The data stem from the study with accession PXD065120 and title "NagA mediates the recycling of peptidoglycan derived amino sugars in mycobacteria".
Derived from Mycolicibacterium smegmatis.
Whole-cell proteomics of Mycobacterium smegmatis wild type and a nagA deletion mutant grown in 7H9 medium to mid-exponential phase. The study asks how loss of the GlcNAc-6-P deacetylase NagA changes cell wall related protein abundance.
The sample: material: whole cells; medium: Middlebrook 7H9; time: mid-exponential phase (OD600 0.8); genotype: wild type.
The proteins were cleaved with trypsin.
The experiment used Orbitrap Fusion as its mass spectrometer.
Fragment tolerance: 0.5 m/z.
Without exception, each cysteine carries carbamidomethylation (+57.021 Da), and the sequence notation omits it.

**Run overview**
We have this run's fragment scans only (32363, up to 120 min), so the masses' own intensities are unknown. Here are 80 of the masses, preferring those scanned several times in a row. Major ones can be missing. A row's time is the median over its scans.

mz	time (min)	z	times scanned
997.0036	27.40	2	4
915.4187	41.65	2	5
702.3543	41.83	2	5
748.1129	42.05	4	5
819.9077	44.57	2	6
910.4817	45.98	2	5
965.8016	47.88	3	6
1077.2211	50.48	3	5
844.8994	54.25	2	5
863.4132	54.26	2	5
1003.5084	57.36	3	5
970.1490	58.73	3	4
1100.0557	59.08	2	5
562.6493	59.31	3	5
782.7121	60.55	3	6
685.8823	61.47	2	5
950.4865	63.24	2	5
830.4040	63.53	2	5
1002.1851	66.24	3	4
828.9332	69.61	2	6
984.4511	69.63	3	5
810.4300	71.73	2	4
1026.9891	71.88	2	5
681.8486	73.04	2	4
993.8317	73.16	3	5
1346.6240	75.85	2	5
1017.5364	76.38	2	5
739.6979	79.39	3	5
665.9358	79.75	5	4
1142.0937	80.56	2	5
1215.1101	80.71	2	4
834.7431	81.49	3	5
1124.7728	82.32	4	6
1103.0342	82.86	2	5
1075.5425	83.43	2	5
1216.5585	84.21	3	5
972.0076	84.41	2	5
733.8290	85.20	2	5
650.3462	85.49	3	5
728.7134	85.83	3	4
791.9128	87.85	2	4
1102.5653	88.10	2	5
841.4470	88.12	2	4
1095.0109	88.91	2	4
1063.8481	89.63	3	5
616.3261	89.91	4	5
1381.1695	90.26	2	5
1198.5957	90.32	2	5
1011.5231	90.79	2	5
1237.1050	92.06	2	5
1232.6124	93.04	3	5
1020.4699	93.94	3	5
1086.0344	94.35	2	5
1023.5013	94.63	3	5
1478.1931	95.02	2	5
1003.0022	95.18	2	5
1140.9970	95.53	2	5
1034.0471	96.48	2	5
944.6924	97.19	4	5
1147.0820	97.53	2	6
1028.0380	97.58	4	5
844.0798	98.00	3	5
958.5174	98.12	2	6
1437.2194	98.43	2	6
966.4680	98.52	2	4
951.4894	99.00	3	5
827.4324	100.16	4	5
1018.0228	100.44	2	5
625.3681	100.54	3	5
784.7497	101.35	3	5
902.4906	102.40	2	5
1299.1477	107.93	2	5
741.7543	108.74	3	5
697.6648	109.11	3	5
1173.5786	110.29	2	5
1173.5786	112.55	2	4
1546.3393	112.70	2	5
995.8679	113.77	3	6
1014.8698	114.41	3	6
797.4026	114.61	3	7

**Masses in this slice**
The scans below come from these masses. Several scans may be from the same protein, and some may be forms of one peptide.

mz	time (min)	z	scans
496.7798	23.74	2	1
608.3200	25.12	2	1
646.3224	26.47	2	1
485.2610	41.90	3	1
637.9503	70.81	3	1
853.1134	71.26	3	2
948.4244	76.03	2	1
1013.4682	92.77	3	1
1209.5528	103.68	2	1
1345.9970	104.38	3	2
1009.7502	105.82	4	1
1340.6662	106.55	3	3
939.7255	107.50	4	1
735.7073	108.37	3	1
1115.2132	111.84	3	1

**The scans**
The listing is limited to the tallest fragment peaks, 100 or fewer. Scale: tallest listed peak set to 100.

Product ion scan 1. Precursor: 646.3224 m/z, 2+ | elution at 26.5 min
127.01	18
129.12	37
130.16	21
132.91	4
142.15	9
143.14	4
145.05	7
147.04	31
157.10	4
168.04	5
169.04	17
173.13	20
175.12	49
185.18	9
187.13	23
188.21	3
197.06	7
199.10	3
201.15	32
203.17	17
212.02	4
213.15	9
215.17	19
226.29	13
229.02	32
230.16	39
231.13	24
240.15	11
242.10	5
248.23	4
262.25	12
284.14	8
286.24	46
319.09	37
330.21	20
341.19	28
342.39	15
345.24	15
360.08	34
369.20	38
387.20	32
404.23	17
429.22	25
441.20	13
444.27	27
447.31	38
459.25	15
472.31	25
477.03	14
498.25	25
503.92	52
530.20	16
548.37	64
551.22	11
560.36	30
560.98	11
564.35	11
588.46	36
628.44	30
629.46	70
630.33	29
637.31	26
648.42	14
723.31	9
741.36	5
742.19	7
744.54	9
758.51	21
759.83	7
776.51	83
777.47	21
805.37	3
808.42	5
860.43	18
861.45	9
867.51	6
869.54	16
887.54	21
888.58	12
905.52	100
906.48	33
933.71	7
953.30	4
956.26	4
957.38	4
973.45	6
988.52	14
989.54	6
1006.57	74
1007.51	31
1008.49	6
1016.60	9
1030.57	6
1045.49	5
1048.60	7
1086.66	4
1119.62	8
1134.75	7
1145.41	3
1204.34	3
Possible peptides:
#1 GDLTEEVTKGDK [99%]
Source protein: Malate synthase G (glcB, I7FMS9)
Marked peaks: y8 905.52; y7 776.51; y9 1006.57; y5 548.37; y9++ 503.92; b3 286.24; y4 447.31; b4-H2O 369.20; y1-H2O 129.12; y3 319.09; y8 M+1 906.48; b4 387.20; y9 M+1 1007.51; y1 147.04; y10++ 560.36; p-H2O++ 637.31; b5-H2O 498.25; y8-H2O 887.54; y7 M+1 777.47; b2 173.13; y9-H2O 988.52; y2 262.25; y8-H2O M+1 888.58; b7 744.54; y10 1119.62; a2 145.05; b9 973.45; b10 1030.57

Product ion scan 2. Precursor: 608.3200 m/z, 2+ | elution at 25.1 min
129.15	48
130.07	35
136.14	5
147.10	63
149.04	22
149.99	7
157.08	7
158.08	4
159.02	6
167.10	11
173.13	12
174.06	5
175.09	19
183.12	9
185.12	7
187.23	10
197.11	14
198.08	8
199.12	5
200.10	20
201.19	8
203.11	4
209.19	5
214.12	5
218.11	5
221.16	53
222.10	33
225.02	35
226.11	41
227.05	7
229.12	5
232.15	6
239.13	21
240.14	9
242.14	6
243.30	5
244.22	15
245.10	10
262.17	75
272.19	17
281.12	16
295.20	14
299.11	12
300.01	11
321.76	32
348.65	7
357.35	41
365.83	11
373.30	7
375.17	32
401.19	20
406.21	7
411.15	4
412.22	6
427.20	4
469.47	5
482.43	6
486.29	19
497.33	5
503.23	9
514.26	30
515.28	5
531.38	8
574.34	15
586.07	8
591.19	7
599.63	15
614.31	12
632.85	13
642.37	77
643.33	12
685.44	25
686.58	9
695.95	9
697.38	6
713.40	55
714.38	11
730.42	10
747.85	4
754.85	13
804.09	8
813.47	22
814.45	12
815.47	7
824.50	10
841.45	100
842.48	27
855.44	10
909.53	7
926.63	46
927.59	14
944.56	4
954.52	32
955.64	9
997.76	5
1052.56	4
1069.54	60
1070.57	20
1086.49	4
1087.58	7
Possible peptides:
#1 RDELQAQIDK [99%]
Source protein: Malate synthase G (glcB, I7FMS9)
Marked peaks: b7 841.45; b5 642.37; y2 262.17; y1 147.10; b9 1069.54; b6 713.40; a1 129.15; b6++ 357.35; y3 375.17; b8 954.52; b5++ 321.76; b4 514.26; b7 M+1 842.48; a7 813.47; b3 401.19; b9 M+1 1070.57; a4 or y4-NH3 486.29; b2 272.19; p-H2O++ 599.63; y5 574.34; a2 or y2-H2O 244.22; a5 614.31; b5 M+1 643.33; b6 M+1 714.38; b7-NH3 824.50; y4 503.23; b8 M+1 955.64; a3 373.30; b4 M+1 515.28; b4-NH3 497.33; y8 944.56; b9-NH3 1052.56

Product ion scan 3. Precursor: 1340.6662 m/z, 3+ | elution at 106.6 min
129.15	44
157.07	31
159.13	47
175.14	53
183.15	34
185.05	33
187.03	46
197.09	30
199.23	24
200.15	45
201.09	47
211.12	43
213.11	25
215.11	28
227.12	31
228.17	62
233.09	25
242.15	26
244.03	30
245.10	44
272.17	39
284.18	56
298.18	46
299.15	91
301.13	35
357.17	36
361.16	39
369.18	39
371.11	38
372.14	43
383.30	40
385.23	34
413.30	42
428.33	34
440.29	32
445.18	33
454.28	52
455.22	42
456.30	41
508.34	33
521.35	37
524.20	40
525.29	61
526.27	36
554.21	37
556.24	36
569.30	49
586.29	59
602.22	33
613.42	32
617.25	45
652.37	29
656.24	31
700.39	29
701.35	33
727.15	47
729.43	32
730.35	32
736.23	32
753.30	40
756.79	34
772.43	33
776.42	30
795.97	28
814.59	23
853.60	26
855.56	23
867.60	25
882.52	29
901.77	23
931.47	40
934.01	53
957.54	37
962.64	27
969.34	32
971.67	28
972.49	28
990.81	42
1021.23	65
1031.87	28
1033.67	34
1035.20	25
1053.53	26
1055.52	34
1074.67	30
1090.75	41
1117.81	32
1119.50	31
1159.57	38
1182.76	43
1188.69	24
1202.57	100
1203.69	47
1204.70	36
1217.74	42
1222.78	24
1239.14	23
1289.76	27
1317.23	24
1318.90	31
Possible peptides:
#1 NVGHLMTNDAIVDADGNEIPEGIQDALFTSLIAMHGLK [90%]
Source protein: Malate synthase G (glcB, I7FMS9)
Marked peaks: y19++ 1021.23; b18++ 934.01; y4 454.28; y1-H2O 129.15; y11 1217.74; b19++ 990.81; b7 753.30; b5 521.35; y9 969.34; y6 656.24; b2-NH3 197.09; y8 882.52; b6 652.37; b10 or y10-NH3 1053.53; y2-H2O 242.15; b8 867.60; b23++ 1188.69

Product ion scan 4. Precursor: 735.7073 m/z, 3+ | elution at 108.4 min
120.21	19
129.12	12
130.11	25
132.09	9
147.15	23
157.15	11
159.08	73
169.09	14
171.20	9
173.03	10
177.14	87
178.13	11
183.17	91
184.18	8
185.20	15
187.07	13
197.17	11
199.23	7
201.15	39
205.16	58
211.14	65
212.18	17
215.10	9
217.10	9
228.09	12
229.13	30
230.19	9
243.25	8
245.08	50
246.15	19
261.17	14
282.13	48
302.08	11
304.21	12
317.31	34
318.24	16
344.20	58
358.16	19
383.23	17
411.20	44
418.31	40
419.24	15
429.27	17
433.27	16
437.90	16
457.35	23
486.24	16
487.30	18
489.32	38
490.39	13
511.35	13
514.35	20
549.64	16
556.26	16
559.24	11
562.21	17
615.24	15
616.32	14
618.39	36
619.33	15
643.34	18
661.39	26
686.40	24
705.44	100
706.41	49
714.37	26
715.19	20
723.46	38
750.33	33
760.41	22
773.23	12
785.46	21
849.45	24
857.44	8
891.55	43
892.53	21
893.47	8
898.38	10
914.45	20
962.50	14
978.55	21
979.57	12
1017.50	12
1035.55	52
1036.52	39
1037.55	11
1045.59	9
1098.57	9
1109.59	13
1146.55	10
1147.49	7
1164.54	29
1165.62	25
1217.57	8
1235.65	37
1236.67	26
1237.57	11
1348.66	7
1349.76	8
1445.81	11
Possible peptides:
#1 GFLDEVVPLAEGSWSEATGLK [99%]
Source protein: Malate synthase G (glcB, I7FMS9)
Marked peaks: y7 705.44; a2 177.14; Imm-W 159.08; b2 205.16; y10 1035.55; y7 M+1 706.41; y8 891.55; y4 418.31; y10 M+1 1036.52; y5 489.32; y14++ 723.46; y12 1235.65; y6 618.39; y3 317.31; y11 1164.54; b6 661.39; y12 M+1 1236.67; y1-NH3 130.11; y11 M+1 1165.62; y1 147.15; b7 760.41; y8 M+1 892.53; b15-H2O++ 785.46; y9 978.55; Imm-F 120.21; b6-H2O 643.34; b5 562.21; b4 433.27; y6 M+1 619.33; y4 M+1 419.24; y5 M+1 490.39; y9 M+1 979.57; y15++ 773.23; y1-H2O 129.12; y14 1445.81; y2-NH3 243.25; b8 857.44; y13 M+1 1349.76; y13 1348.66

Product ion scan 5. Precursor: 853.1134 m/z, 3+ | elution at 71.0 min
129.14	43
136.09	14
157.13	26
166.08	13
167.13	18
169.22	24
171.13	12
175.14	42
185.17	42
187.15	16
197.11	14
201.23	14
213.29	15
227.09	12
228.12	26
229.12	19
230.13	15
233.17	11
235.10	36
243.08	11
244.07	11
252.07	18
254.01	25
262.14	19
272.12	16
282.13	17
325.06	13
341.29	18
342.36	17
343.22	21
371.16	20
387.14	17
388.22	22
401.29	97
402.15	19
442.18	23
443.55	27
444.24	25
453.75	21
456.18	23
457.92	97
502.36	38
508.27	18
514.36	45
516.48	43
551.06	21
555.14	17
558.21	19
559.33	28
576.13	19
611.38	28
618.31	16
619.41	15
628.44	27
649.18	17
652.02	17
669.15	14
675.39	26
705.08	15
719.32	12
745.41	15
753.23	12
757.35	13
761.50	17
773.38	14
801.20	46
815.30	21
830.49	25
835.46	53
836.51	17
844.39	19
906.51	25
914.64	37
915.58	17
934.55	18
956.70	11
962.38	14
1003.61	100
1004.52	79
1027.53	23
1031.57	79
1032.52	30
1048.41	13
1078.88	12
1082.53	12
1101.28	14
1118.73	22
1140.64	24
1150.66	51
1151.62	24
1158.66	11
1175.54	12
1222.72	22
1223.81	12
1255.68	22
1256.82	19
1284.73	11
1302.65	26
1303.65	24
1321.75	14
Possible peptides:
#1 NHGLHIEILIDPSSPVGSTDSAGIK [98%]
Source protein: Malate synthase G (glcB, I7FMS9)
Marked peaks: b8++ 457.92; b7++ 401.29; y11 1031.57; y9 835.46; b9++ 514.36; y1-H2O 129.14; y11++ 516.48; b8 914.64; b2-NH3 235.10; y11 M+1 1032.52; b5 559.33; b11++ 628.44; y14 1302.65; b10 1140.64; y14 M+1 1303.65; b9 1027.53; b11 1255.68; y4 388.22; b11 M+1 1256.82; b2 252.07; y10 934.55; b8 M+1 915.58; y14++ 652.02; y9 M+1 836.51

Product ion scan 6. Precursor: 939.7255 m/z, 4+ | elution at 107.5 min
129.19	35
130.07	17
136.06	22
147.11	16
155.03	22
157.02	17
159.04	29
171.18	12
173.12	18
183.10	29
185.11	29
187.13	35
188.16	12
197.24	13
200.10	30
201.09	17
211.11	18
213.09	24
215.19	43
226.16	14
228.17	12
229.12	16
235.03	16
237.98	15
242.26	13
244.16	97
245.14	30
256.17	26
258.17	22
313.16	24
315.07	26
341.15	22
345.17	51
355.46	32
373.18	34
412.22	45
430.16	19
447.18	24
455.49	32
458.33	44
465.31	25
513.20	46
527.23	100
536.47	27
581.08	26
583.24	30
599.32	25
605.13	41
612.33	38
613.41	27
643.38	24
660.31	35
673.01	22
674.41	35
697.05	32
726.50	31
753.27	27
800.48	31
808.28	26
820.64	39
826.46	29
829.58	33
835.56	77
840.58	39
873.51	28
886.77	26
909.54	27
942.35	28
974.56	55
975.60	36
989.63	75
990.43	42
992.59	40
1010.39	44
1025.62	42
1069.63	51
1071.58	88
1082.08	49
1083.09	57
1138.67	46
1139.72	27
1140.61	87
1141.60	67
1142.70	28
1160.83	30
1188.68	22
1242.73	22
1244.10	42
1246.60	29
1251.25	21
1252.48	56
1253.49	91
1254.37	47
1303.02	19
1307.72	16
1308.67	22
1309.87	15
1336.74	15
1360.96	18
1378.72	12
Possible peptides:
#1 VLHDFITNEALPGTGVDPDSFWSGVDKVVSDLTPK [90%]
Source protein: Malate synthase G (glcB, I7FMS9)
Marked peaks: y2 244.16; b10 1140.61; b10 M+1 1141.60; y24++ 1252.48; y3 345.17; b9 1069.63; y4 458.33; b5 612.33; y6 660.31; b7 826.46; a2 185.11; Imm-W 159.04; b4 465.31; b2 213.09; b4-H2O 447.18; y6-NH3 643.38; y25++ 1308.67; y13++ 673.01; y3++ 173.12; y1 147.11; y2-H2O 226.16

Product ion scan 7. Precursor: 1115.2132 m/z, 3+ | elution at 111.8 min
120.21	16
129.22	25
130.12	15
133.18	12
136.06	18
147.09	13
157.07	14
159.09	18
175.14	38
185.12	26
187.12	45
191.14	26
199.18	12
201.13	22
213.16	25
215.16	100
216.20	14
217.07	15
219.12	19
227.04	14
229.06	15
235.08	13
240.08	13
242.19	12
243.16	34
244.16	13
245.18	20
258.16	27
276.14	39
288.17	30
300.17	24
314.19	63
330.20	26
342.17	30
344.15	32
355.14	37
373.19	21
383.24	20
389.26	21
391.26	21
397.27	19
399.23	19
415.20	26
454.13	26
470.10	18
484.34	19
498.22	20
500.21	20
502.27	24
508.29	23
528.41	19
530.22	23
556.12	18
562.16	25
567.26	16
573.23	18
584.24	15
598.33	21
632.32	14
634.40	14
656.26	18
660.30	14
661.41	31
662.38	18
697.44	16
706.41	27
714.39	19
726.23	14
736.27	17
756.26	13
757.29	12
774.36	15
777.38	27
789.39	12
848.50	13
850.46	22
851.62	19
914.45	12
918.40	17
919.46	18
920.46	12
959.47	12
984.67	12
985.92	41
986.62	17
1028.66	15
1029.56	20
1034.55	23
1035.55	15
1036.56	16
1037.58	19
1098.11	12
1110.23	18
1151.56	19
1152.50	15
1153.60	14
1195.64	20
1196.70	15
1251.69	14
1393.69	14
Possible peptides:
#1 DVVLESAVTTIMDFEDSVAAVDADDKVLGYR [90%]
Source protein: Malate synthase G (glcB, I7FMS9)
Marked peaks: b2 215.16; b3 314.19; a2 187.12; y18++ 985.92; y1 175.14; y12++ 661.41; y4 508.29; y7 850.46; b7 714.39; y10 1151.56; Imm-Y 136.06; y9 1036.56; Imm-F 120.21; y10 M+1 1152.50; b9 914.45

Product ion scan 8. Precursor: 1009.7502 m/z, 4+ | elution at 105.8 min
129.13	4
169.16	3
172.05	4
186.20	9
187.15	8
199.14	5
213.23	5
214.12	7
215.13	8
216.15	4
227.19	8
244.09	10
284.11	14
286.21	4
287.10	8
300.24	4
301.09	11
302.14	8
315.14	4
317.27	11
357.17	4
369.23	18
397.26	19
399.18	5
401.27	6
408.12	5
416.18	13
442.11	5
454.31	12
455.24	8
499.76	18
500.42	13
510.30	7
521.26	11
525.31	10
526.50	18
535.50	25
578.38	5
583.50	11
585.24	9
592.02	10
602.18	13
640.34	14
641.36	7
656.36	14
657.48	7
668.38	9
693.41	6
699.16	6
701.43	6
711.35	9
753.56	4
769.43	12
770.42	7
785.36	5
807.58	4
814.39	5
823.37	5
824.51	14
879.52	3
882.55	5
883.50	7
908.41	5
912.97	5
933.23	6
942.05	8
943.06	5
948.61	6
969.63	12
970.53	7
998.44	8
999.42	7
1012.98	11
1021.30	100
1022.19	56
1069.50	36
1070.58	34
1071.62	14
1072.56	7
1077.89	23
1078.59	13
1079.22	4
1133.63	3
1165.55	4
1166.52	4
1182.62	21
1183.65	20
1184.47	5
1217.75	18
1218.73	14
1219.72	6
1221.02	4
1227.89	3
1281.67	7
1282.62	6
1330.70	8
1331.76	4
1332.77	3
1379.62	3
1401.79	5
Compared with scan 3, the neutral mass is about 15.99 Da heavier. The peaks in common include scan 3's b5, y4, y6, y8, y9, y11 and y19++. Moved by the same mass, divided by the ion's charge: scan 3's b6 to 668.38, b8 to 883.50, b18++ to 942.05.
Possible peptides:
#1 NVGHLM[Oxidation]TNDAIVDADGNEIPEGIQDALFTSLIAMHGLK [99%]
Source protein: Malate synthase G (glcB, I7FMS9)
Marked peaks: y19++ 1021.30; b10 1069.50; y10 1070.58; b10++ 535.50; y20++ 1077.89; b11 1182.62; b9++ 499.76; y11 1217.75; y11 M+1 1218.73; a6 640.34; y6 656.36; y10 M+1 1071.62; y9 969.63; y4 454.31; y7 or b7 769.43; b5 521.26; y3 317.27; b11++ 592.02; b6 668.38; y5 585.24; a2 186.20; b18++ 942.05; y12 1330.70; y9 M+1 970.53; b12 1281.67; b2 214.12; y6 M+1 657.48; b8 883.50; y13++ 701.43; b12 M+1 1282.62; y8 882.55; y13 1401.79; y12 M+1 1331.76; b11-NH3 1165.55; y1-H2O 129.13; y3-NH3 300.24; y23++ 1227.89; b13-NH3 1379.62; y16++ 879.52

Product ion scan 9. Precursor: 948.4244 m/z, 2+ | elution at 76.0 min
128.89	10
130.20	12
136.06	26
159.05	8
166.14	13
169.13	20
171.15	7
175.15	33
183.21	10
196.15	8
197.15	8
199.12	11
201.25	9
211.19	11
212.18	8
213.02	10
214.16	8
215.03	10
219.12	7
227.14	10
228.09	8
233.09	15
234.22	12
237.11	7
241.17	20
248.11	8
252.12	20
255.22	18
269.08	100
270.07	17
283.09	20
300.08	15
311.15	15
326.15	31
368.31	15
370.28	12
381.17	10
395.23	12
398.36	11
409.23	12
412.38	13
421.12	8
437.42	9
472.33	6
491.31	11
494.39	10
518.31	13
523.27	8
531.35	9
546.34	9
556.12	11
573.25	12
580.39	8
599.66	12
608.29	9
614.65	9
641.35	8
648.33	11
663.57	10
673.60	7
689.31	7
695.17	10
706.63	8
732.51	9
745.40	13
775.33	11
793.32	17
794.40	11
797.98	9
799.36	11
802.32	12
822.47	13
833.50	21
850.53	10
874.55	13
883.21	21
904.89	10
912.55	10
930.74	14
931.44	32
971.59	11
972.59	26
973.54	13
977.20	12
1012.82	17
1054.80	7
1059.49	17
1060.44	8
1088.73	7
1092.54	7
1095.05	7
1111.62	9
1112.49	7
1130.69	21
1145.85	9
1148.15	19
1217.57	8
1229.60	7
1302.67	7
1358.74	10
Possible peptides:
#1 MHGPDEVAFTCELFSR [99%]
Source protein: Malate synthase G (glcB, I7FMS9)
Marked peaks: b2 269.08; y1 175.15; b3 326.15; y9 1130.69; a2 241.17; y8 1059.49; y3 409.23; a4 395.23; y11 1358.74; y7 912.55; a11 1217.57; y8 M+1 1060.44; y10 1229.60

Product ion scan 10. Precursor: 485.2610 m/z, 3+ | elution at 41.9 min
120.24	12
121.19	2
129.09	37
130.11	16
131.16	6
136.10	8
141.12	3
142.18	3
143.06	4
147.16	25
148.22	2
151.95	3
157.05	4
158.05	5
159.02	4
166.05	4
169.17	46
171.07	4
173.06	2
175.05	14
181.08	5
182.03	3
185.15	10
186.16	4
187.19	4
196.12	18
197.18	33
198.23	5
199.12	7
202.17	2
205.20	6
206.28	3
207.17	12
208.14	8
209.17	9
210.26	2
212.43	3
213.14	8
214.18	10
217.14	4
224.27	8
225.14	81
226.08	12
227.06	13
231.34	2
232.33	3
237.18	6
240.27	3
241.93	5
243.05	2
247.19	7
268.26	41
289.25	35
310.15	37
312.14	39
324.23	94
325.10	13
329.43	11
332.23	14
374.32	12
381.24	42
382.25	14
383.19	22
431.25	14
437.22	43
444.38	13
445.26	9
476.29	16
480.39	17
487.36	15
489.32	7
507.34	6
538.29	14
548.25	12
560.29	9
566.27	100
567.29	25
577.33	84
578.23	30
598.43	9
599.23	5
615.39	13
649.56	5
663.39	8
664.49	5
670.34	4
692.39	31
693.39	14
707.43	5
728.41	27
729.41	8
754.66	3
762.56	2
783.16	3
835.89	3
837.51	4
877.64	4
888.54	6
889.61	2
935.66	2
Possible peptides:
#1 SHVLEPVDPVAYK [99%]
Source protein: Malate synthase G (glcB, I7FMS9)
Marked peaks: b5 566.27; b3 324.23; y5 577.33; b2 225.14; b4 437.22; y3 381.24; y1-H2O 129.09; y2 310.15; y5++ 289.25; a2 197.18; y6 692.39; y5 M+1 578.23; b5 M+1 567.29; y1 147.16; y4 480.39; b6++ 332.23; a5 538.29; y6 M+1 693.39; y3 M+1 382.25; y11++ 615.39; b2-H2O 207.17; b5-H2O 548.25; y5-NH3 560.29; Imm-Y 136.10; b6 663.39; y8 888.54; y8 M+1 889.61; b7 762.56

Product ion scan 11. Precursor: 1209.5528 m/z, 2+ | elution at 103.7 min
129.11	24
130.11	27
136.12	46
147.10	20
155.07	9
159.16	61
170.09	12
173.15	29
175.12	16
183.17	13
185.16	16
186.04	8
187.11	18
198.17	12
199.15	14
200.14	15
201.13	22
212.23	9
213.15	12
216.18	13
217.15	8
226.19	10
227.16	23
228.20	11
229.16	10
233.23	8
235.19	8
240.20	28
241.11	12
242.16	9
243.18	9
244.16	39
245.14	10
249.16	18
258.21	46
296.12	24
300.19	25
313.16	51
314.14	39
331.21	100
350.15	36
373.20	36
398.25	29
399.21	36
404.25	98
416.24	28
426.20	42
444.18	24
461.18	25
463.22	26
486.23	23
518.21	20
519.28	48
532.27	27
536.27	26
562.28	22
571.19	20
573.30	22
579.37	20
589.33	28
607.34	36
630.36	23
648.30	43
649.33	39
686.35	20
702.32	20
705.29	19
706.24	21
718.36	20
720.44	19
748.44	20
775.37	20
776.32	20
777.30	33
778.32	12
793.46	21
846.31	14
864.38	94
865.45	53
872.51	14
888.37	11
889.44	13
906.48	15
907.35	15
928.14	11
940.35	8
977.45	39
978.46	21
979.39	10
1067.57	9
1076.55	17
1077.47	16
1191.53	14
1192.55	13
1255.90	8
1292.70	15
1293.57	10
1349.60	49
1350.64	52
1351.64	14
Possible peptides:
#1 WGSLYDALYGTDVISEEDGAEK [99%]
Source protein: Malate synthase G (glcB, I7FMS9)
Marked peaks: b3 331.21; y4 404.25; y8 864.38; y8 M+1 865.45; b3-H2O 313.16; y13 1349.60; y5 519.28; Imm-Y 136.12; y2-H2O 258.21; y6 648.30; b4-H2O 426.20; b2 244.16; y9 977.45; b5 607.34; y7 777.30; a4 416.24; b5-H2O 589.33; y1-NH3 130.11; y1-H2O 129.11; b4 444.18; y9 M+1 978.46; b7 793.46; a5 579.37; b7-H2O 775.37; y1 147.10; y10 1076.55; b8 906.48; y12 1292.70; y11 1191.53; a2 216.18; y11 M+1 1192.55; y7 M+1 778.32; b8-H2O 888.37; y12 M+1 1293.57; b2-H2O 226.19

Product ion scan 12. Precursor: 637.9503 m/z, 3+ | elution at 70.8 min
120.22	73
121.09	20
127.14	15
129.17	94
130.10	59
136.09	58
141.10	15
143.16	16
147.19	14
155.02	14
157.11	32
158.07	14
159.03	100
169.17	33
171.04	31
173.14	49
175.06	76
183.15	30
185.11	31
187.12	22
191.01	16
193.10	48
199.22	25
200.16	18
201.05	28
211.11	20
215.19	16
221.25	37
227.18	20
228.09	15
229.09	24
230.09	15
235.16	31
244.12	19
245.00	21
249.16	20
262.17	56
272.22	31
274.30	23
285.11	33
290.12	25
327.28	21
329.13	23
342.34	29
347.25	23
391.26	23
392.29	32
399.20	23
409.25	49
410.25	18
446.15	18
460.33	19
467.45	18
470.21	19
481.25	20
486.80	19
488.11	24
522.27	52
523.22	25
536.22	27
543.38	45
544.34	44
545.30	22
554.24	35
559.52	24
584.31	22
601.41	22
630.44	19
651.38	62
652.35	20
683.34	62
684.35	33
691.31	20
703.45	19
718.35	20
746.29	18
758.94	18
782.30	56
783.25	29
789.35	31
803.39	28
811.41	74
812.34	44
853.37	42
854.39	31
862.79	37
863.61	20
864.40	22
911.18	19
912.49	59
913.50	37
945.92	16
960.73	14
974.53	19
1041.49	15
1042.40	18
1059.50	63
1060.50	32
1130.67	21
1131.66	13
Relative to scan 9, this peptide measures about 15.99 Da heavier. Recurring here: scan 9's y1, y3, y7, y8 and y9. Moved by the same mass: that scan's b2 to 285.11.
Possible peptides:
#1 M[Oxidation]HGPDEVAFTCELFSR [99%]
Source protein: Malate synthase G (glcB, I7FMS9)
Marked peaks: y1 175.06; y6 811.41; Imm-F 120.22; y8 1059.50; b6 683.34; y5 651.38; y7 912.49; y2 262.17; b7 782.30; y4 522.27; y3 409.25; y6 M+1 812.34; b8 853.37; y7 M+1 913.50; b5 554.24; b6 M+1 684.35; b2 285.11; y8 M+1 1060.50; y1-H2O 157.11; b7 M+1 783.25; b5-H2O 536.22; y3-H2O 391.26; y9 1130.67; y5 M+1 652.35; y2-H2O 244.12; y3 M+1 410.25; b2++ 143.16; y9 M+1 1131.66

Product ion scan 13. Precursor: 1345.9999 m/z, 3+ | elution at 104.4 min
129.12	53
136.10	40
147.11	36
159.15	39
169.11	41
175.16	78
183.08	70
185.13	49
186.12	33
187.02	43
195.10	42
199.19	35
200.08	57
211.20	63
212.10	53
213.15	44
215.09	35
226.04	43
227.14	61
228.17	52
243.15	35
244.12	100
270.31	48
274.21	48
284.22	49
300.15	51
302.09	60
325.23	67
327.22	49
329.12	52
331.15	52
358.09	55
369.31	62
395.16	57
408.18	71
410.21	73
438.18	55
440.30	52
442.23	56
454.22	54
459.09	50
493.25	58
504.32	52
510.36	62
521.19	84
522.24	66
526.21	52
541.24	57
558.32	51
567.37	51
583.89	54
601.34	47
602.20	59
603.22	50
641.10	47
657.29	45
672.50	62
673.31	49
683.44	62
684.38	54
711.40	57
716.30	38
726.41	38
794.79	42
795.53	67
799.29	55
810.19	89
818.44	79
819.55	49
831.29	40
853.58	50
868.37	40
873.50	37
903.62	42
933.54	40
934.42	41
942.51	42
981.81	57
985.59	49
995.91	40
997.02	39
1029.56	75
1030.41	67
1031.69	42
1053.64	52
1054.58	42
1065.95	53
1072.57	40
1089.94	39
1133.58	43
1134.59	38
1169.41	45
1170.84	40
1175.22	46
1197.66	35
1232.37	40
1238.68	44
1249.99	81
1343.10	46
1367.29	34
Against scan 3, the neutral mass is about 16.00 Da heavier. Shared peaks include scan 3's b5 and y4. Moved by the same mass: scan 3's y6 to 672.50, y9 to 985.59.
Possible peptides:
#1 NVGHLMTNDAIVDADGNEIPEGIQDALFTSLIAM[Oxidation]HGLK [90%]
Source protein: Malate synthase G (glcB, I7FMS9)
Marked peaks: b5 521.19; b4 408.18; y6 672.50; y4 454.22; y9 985.59; y5 601.34; y1 147.11; a3 243.15

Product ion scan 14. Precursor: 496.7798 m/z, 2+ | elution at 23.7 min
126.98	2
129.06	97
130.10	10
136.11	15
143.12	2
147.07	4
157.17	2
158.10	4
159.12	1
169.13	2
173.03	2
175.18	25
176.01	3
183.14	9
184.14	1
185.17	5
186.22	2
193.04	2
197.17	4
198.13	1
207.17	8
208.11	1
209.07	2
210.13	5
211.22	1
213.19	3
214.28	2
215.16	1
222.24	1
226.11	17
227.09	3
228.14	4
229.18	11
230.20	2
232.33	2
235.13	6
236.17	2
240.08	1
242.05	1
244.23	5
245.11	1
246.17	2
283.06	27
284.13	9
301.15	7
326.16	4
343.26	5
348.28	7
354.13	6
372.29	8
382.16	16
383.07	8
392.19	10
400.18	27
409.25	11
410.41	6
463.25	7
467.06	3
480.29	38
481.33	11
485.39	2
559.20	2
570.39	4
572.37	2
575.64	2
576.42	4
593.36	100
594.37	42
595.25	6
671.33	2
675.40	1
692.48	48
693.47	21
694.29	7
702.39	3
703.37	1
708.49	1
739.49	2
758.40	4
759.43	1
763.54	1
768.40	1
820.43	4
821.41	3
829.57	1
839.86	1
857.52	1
Possible peptides:
#1 GDKVIAYAR [99%]
Source protein: Malate synthase G (glcB, I7FMS9)
Marked peaks: y5 593.36; y6 692.48; y5 M+1 594.37; y4 480.29; b4 400.18; b3-H2O 283.06; y1 175.18; y6 M+1 693.47; b4-H2O 382.16; Imm-Y 136.11; y3 409.25; y4 M+1 481.33; y2-NH3 229.18; y3-NH3 392.19; a4 372.29; y4-NH3 463.25; b3 301.15; y5-NH3 576.42; y1-NH3 158.10; y2-H2O 228.14; y1-H2O 157.17; b2 173.03; y2 246.17

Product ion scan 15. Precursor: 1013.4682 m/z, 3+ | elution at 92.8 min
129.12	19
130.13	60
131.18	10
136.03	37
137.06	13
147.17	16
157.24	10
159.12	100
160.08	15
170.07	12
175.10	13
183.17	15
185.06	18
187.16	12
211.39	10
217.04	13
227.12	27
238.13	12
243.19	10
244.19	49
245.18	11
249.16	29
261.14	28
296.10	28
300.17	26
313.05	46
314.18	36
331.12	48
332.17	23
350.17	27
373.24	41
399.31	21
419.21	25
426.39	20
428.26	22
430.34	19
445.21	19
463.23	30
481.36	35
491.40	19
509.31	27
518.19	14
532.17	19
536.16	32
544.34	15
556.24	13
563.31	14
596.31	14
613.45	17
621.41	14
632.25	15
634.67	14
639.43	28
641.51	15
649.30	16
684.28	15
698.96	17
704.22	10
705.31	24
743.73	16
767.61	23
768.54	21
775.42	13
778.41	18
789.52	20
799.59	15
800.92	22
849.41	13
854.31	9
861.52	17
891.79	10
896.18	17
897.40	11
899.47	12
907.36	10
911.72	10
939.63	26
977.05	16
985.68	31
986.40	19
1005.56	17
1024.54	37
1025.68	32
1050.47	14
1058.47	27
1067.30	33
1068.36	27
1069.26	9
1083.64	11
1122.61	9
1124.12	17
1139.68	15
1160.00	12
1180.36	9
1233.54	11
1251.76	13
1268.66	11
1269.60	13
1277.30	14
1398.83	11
Relative to scan 11, this peptide measures about 620.29 Da heavier. Shared peaks include scan 11's b2, b3 and y1. Shifted by that mass: scan 11's y4 to 1024.54 (y10 here), y5 to 1139.68 (y11 here), y6 to 1268.66 (y12 here).
Possible peptides:
#1 WGSLYDALYGTDVISEEDGAEKGTGYNK [99%]
Source protein: Malate synthase G (glcB, I7FMS9)
Marked peaks: Imm-W 159.12; y1-NH3 130.13; b2 244.19; b3 331.12; y10 1024.54; Imm-Y 136.03; y4 481.36; y20++ 1067.30; y19++ 985.68; y4-H2O 463.23; y2 261.14; y6 639.43; y1-H2O 129.12; y1 147.17; y11 1139.68; y15++ 799.59; b7-H2O 775.42; y12 1268.66; y2-H2O 243.19

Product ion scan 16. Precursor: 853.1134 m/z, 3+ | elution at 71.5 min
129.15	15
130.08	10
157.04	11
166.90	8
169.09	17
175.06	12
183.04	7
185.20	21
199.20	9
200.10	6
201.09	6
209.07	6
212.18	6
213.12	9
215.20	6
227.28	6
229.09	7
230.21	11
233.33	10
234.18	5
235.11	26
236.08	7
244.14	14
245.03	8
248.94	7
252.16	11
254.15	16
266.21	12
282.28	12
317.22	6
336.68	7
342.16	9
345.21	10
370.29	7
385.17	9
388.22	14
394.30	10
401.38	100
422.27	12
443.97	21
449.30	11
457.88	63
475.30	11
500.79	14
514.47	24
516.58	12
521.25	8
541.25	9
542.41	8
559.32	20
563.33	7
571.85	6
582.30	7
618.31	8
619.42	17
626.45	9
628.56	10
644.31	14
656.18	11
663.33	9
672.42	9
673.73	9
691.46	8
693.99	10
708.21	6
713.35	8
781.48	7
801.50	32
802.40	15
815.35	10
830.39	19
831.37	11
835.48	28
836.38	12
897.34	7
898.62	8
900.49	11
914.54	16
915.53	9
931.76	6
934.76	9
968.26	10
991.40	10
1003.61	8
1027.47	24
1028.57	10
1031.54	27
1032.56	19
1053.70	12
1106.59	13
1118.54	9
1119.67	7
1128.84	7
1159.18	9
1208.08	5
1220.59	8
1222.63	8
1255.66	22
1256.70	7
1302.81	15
Same precursor as scan 5 and at about the same time. Shared peaks include that scan's b9, b9++, b11, b11++, y4, y9, y11 and y14.
Possible peptides:
#1 NHGLHIEILIDPSSPVGSTDSAGIK [99%]
Source protein: Malate synthase G (glcB, I7FMS9)
Marked peaks: b7++ 401.38; b8++ 457.88; b7 801.50; y9 835.48; y11 1031.54; b2-NH3 235.11; b9++ 514.47; b9 1027.47; b11 1255.66; b5 559.32; y11 M+1 1032.56; b8 914.54; y1-H2O 129.15; y14 1302.81; b7 M+1 802.40; y4 388.22; y9 M+1 836.38; b4 422.27; b2 252.16; y5 475.30; b9 M+1 1028.57; y24+++ 815.35; b11++ 628.56; b5-H2O 541.25; b6 672.42; y12 1118.54; b8 M+1 915.53; y24++ 1222.63; y7 691.46; y4-H2O 370.29; b11 M+1 1256.70; b6++ 336.68; y12 M+1 1119.67; y3 317.22

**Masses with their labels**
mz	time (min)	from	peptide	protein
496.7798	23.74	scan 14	GDKVIAYAR	glcB
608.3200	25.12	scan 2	RDELQAQIDK	glcB
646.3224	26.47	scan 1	GDLTEEVTKGDK	glcB
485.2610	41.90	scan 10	SHVLEPVDPVAYK	glcB
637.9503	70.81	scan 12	M[Oxidation]HGPDEVAFTCELFSR	glcB
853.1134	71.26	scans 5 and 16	NHGLHIEILIDPSSPVGSTDSAGIK	glcB
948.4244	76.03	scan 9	MHGPDEVAFTCELFSR	glcB
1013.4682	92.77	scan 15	WGSLYDALYGTDVISEEDGAEKGTGYNK	glcB
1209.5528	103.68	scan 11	WGSLYDALYGTDVISEEDGAEK	glcB
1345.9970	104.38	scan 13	NVGHLMTNDAIVDADGNEIPEGIQDALFTSLIAM[Oxidation]HGLK	glcB
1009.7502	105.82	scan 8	NVGHLM[Oxidation]TNDAIVDADGNEIPEGIQDALFTSLIAMHGLK	glcB
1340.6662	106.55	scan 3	NVGHLMTNDAIVDADGNEIPEGIQDALFTSLIAMHGLK	glcB
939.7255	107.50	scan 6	VLHDFITNEALPGTGVDPDSFWSGVDKVVSDLTPK	glcB
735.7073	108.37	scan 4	GFLDEVVPLAEGSWSEATGLK	glcB
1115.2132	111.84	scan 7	DVVLESAVTTIMDFEDSVAAVDADDKVLGYR	glcB

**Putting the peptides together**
- Scans 1, 2, 3, 4, 5, 6, 7, 8, 9, 10, 11, 12, 13, 14, 15 and 16: 12 peptides of Malate synthase G (glcB, I7FMS9). These scans cover residues 15-49, 57-66, 70-82, 135-162, 165-194, 236-291, 299-310, 343-380 and 403-418 of its 732 residues.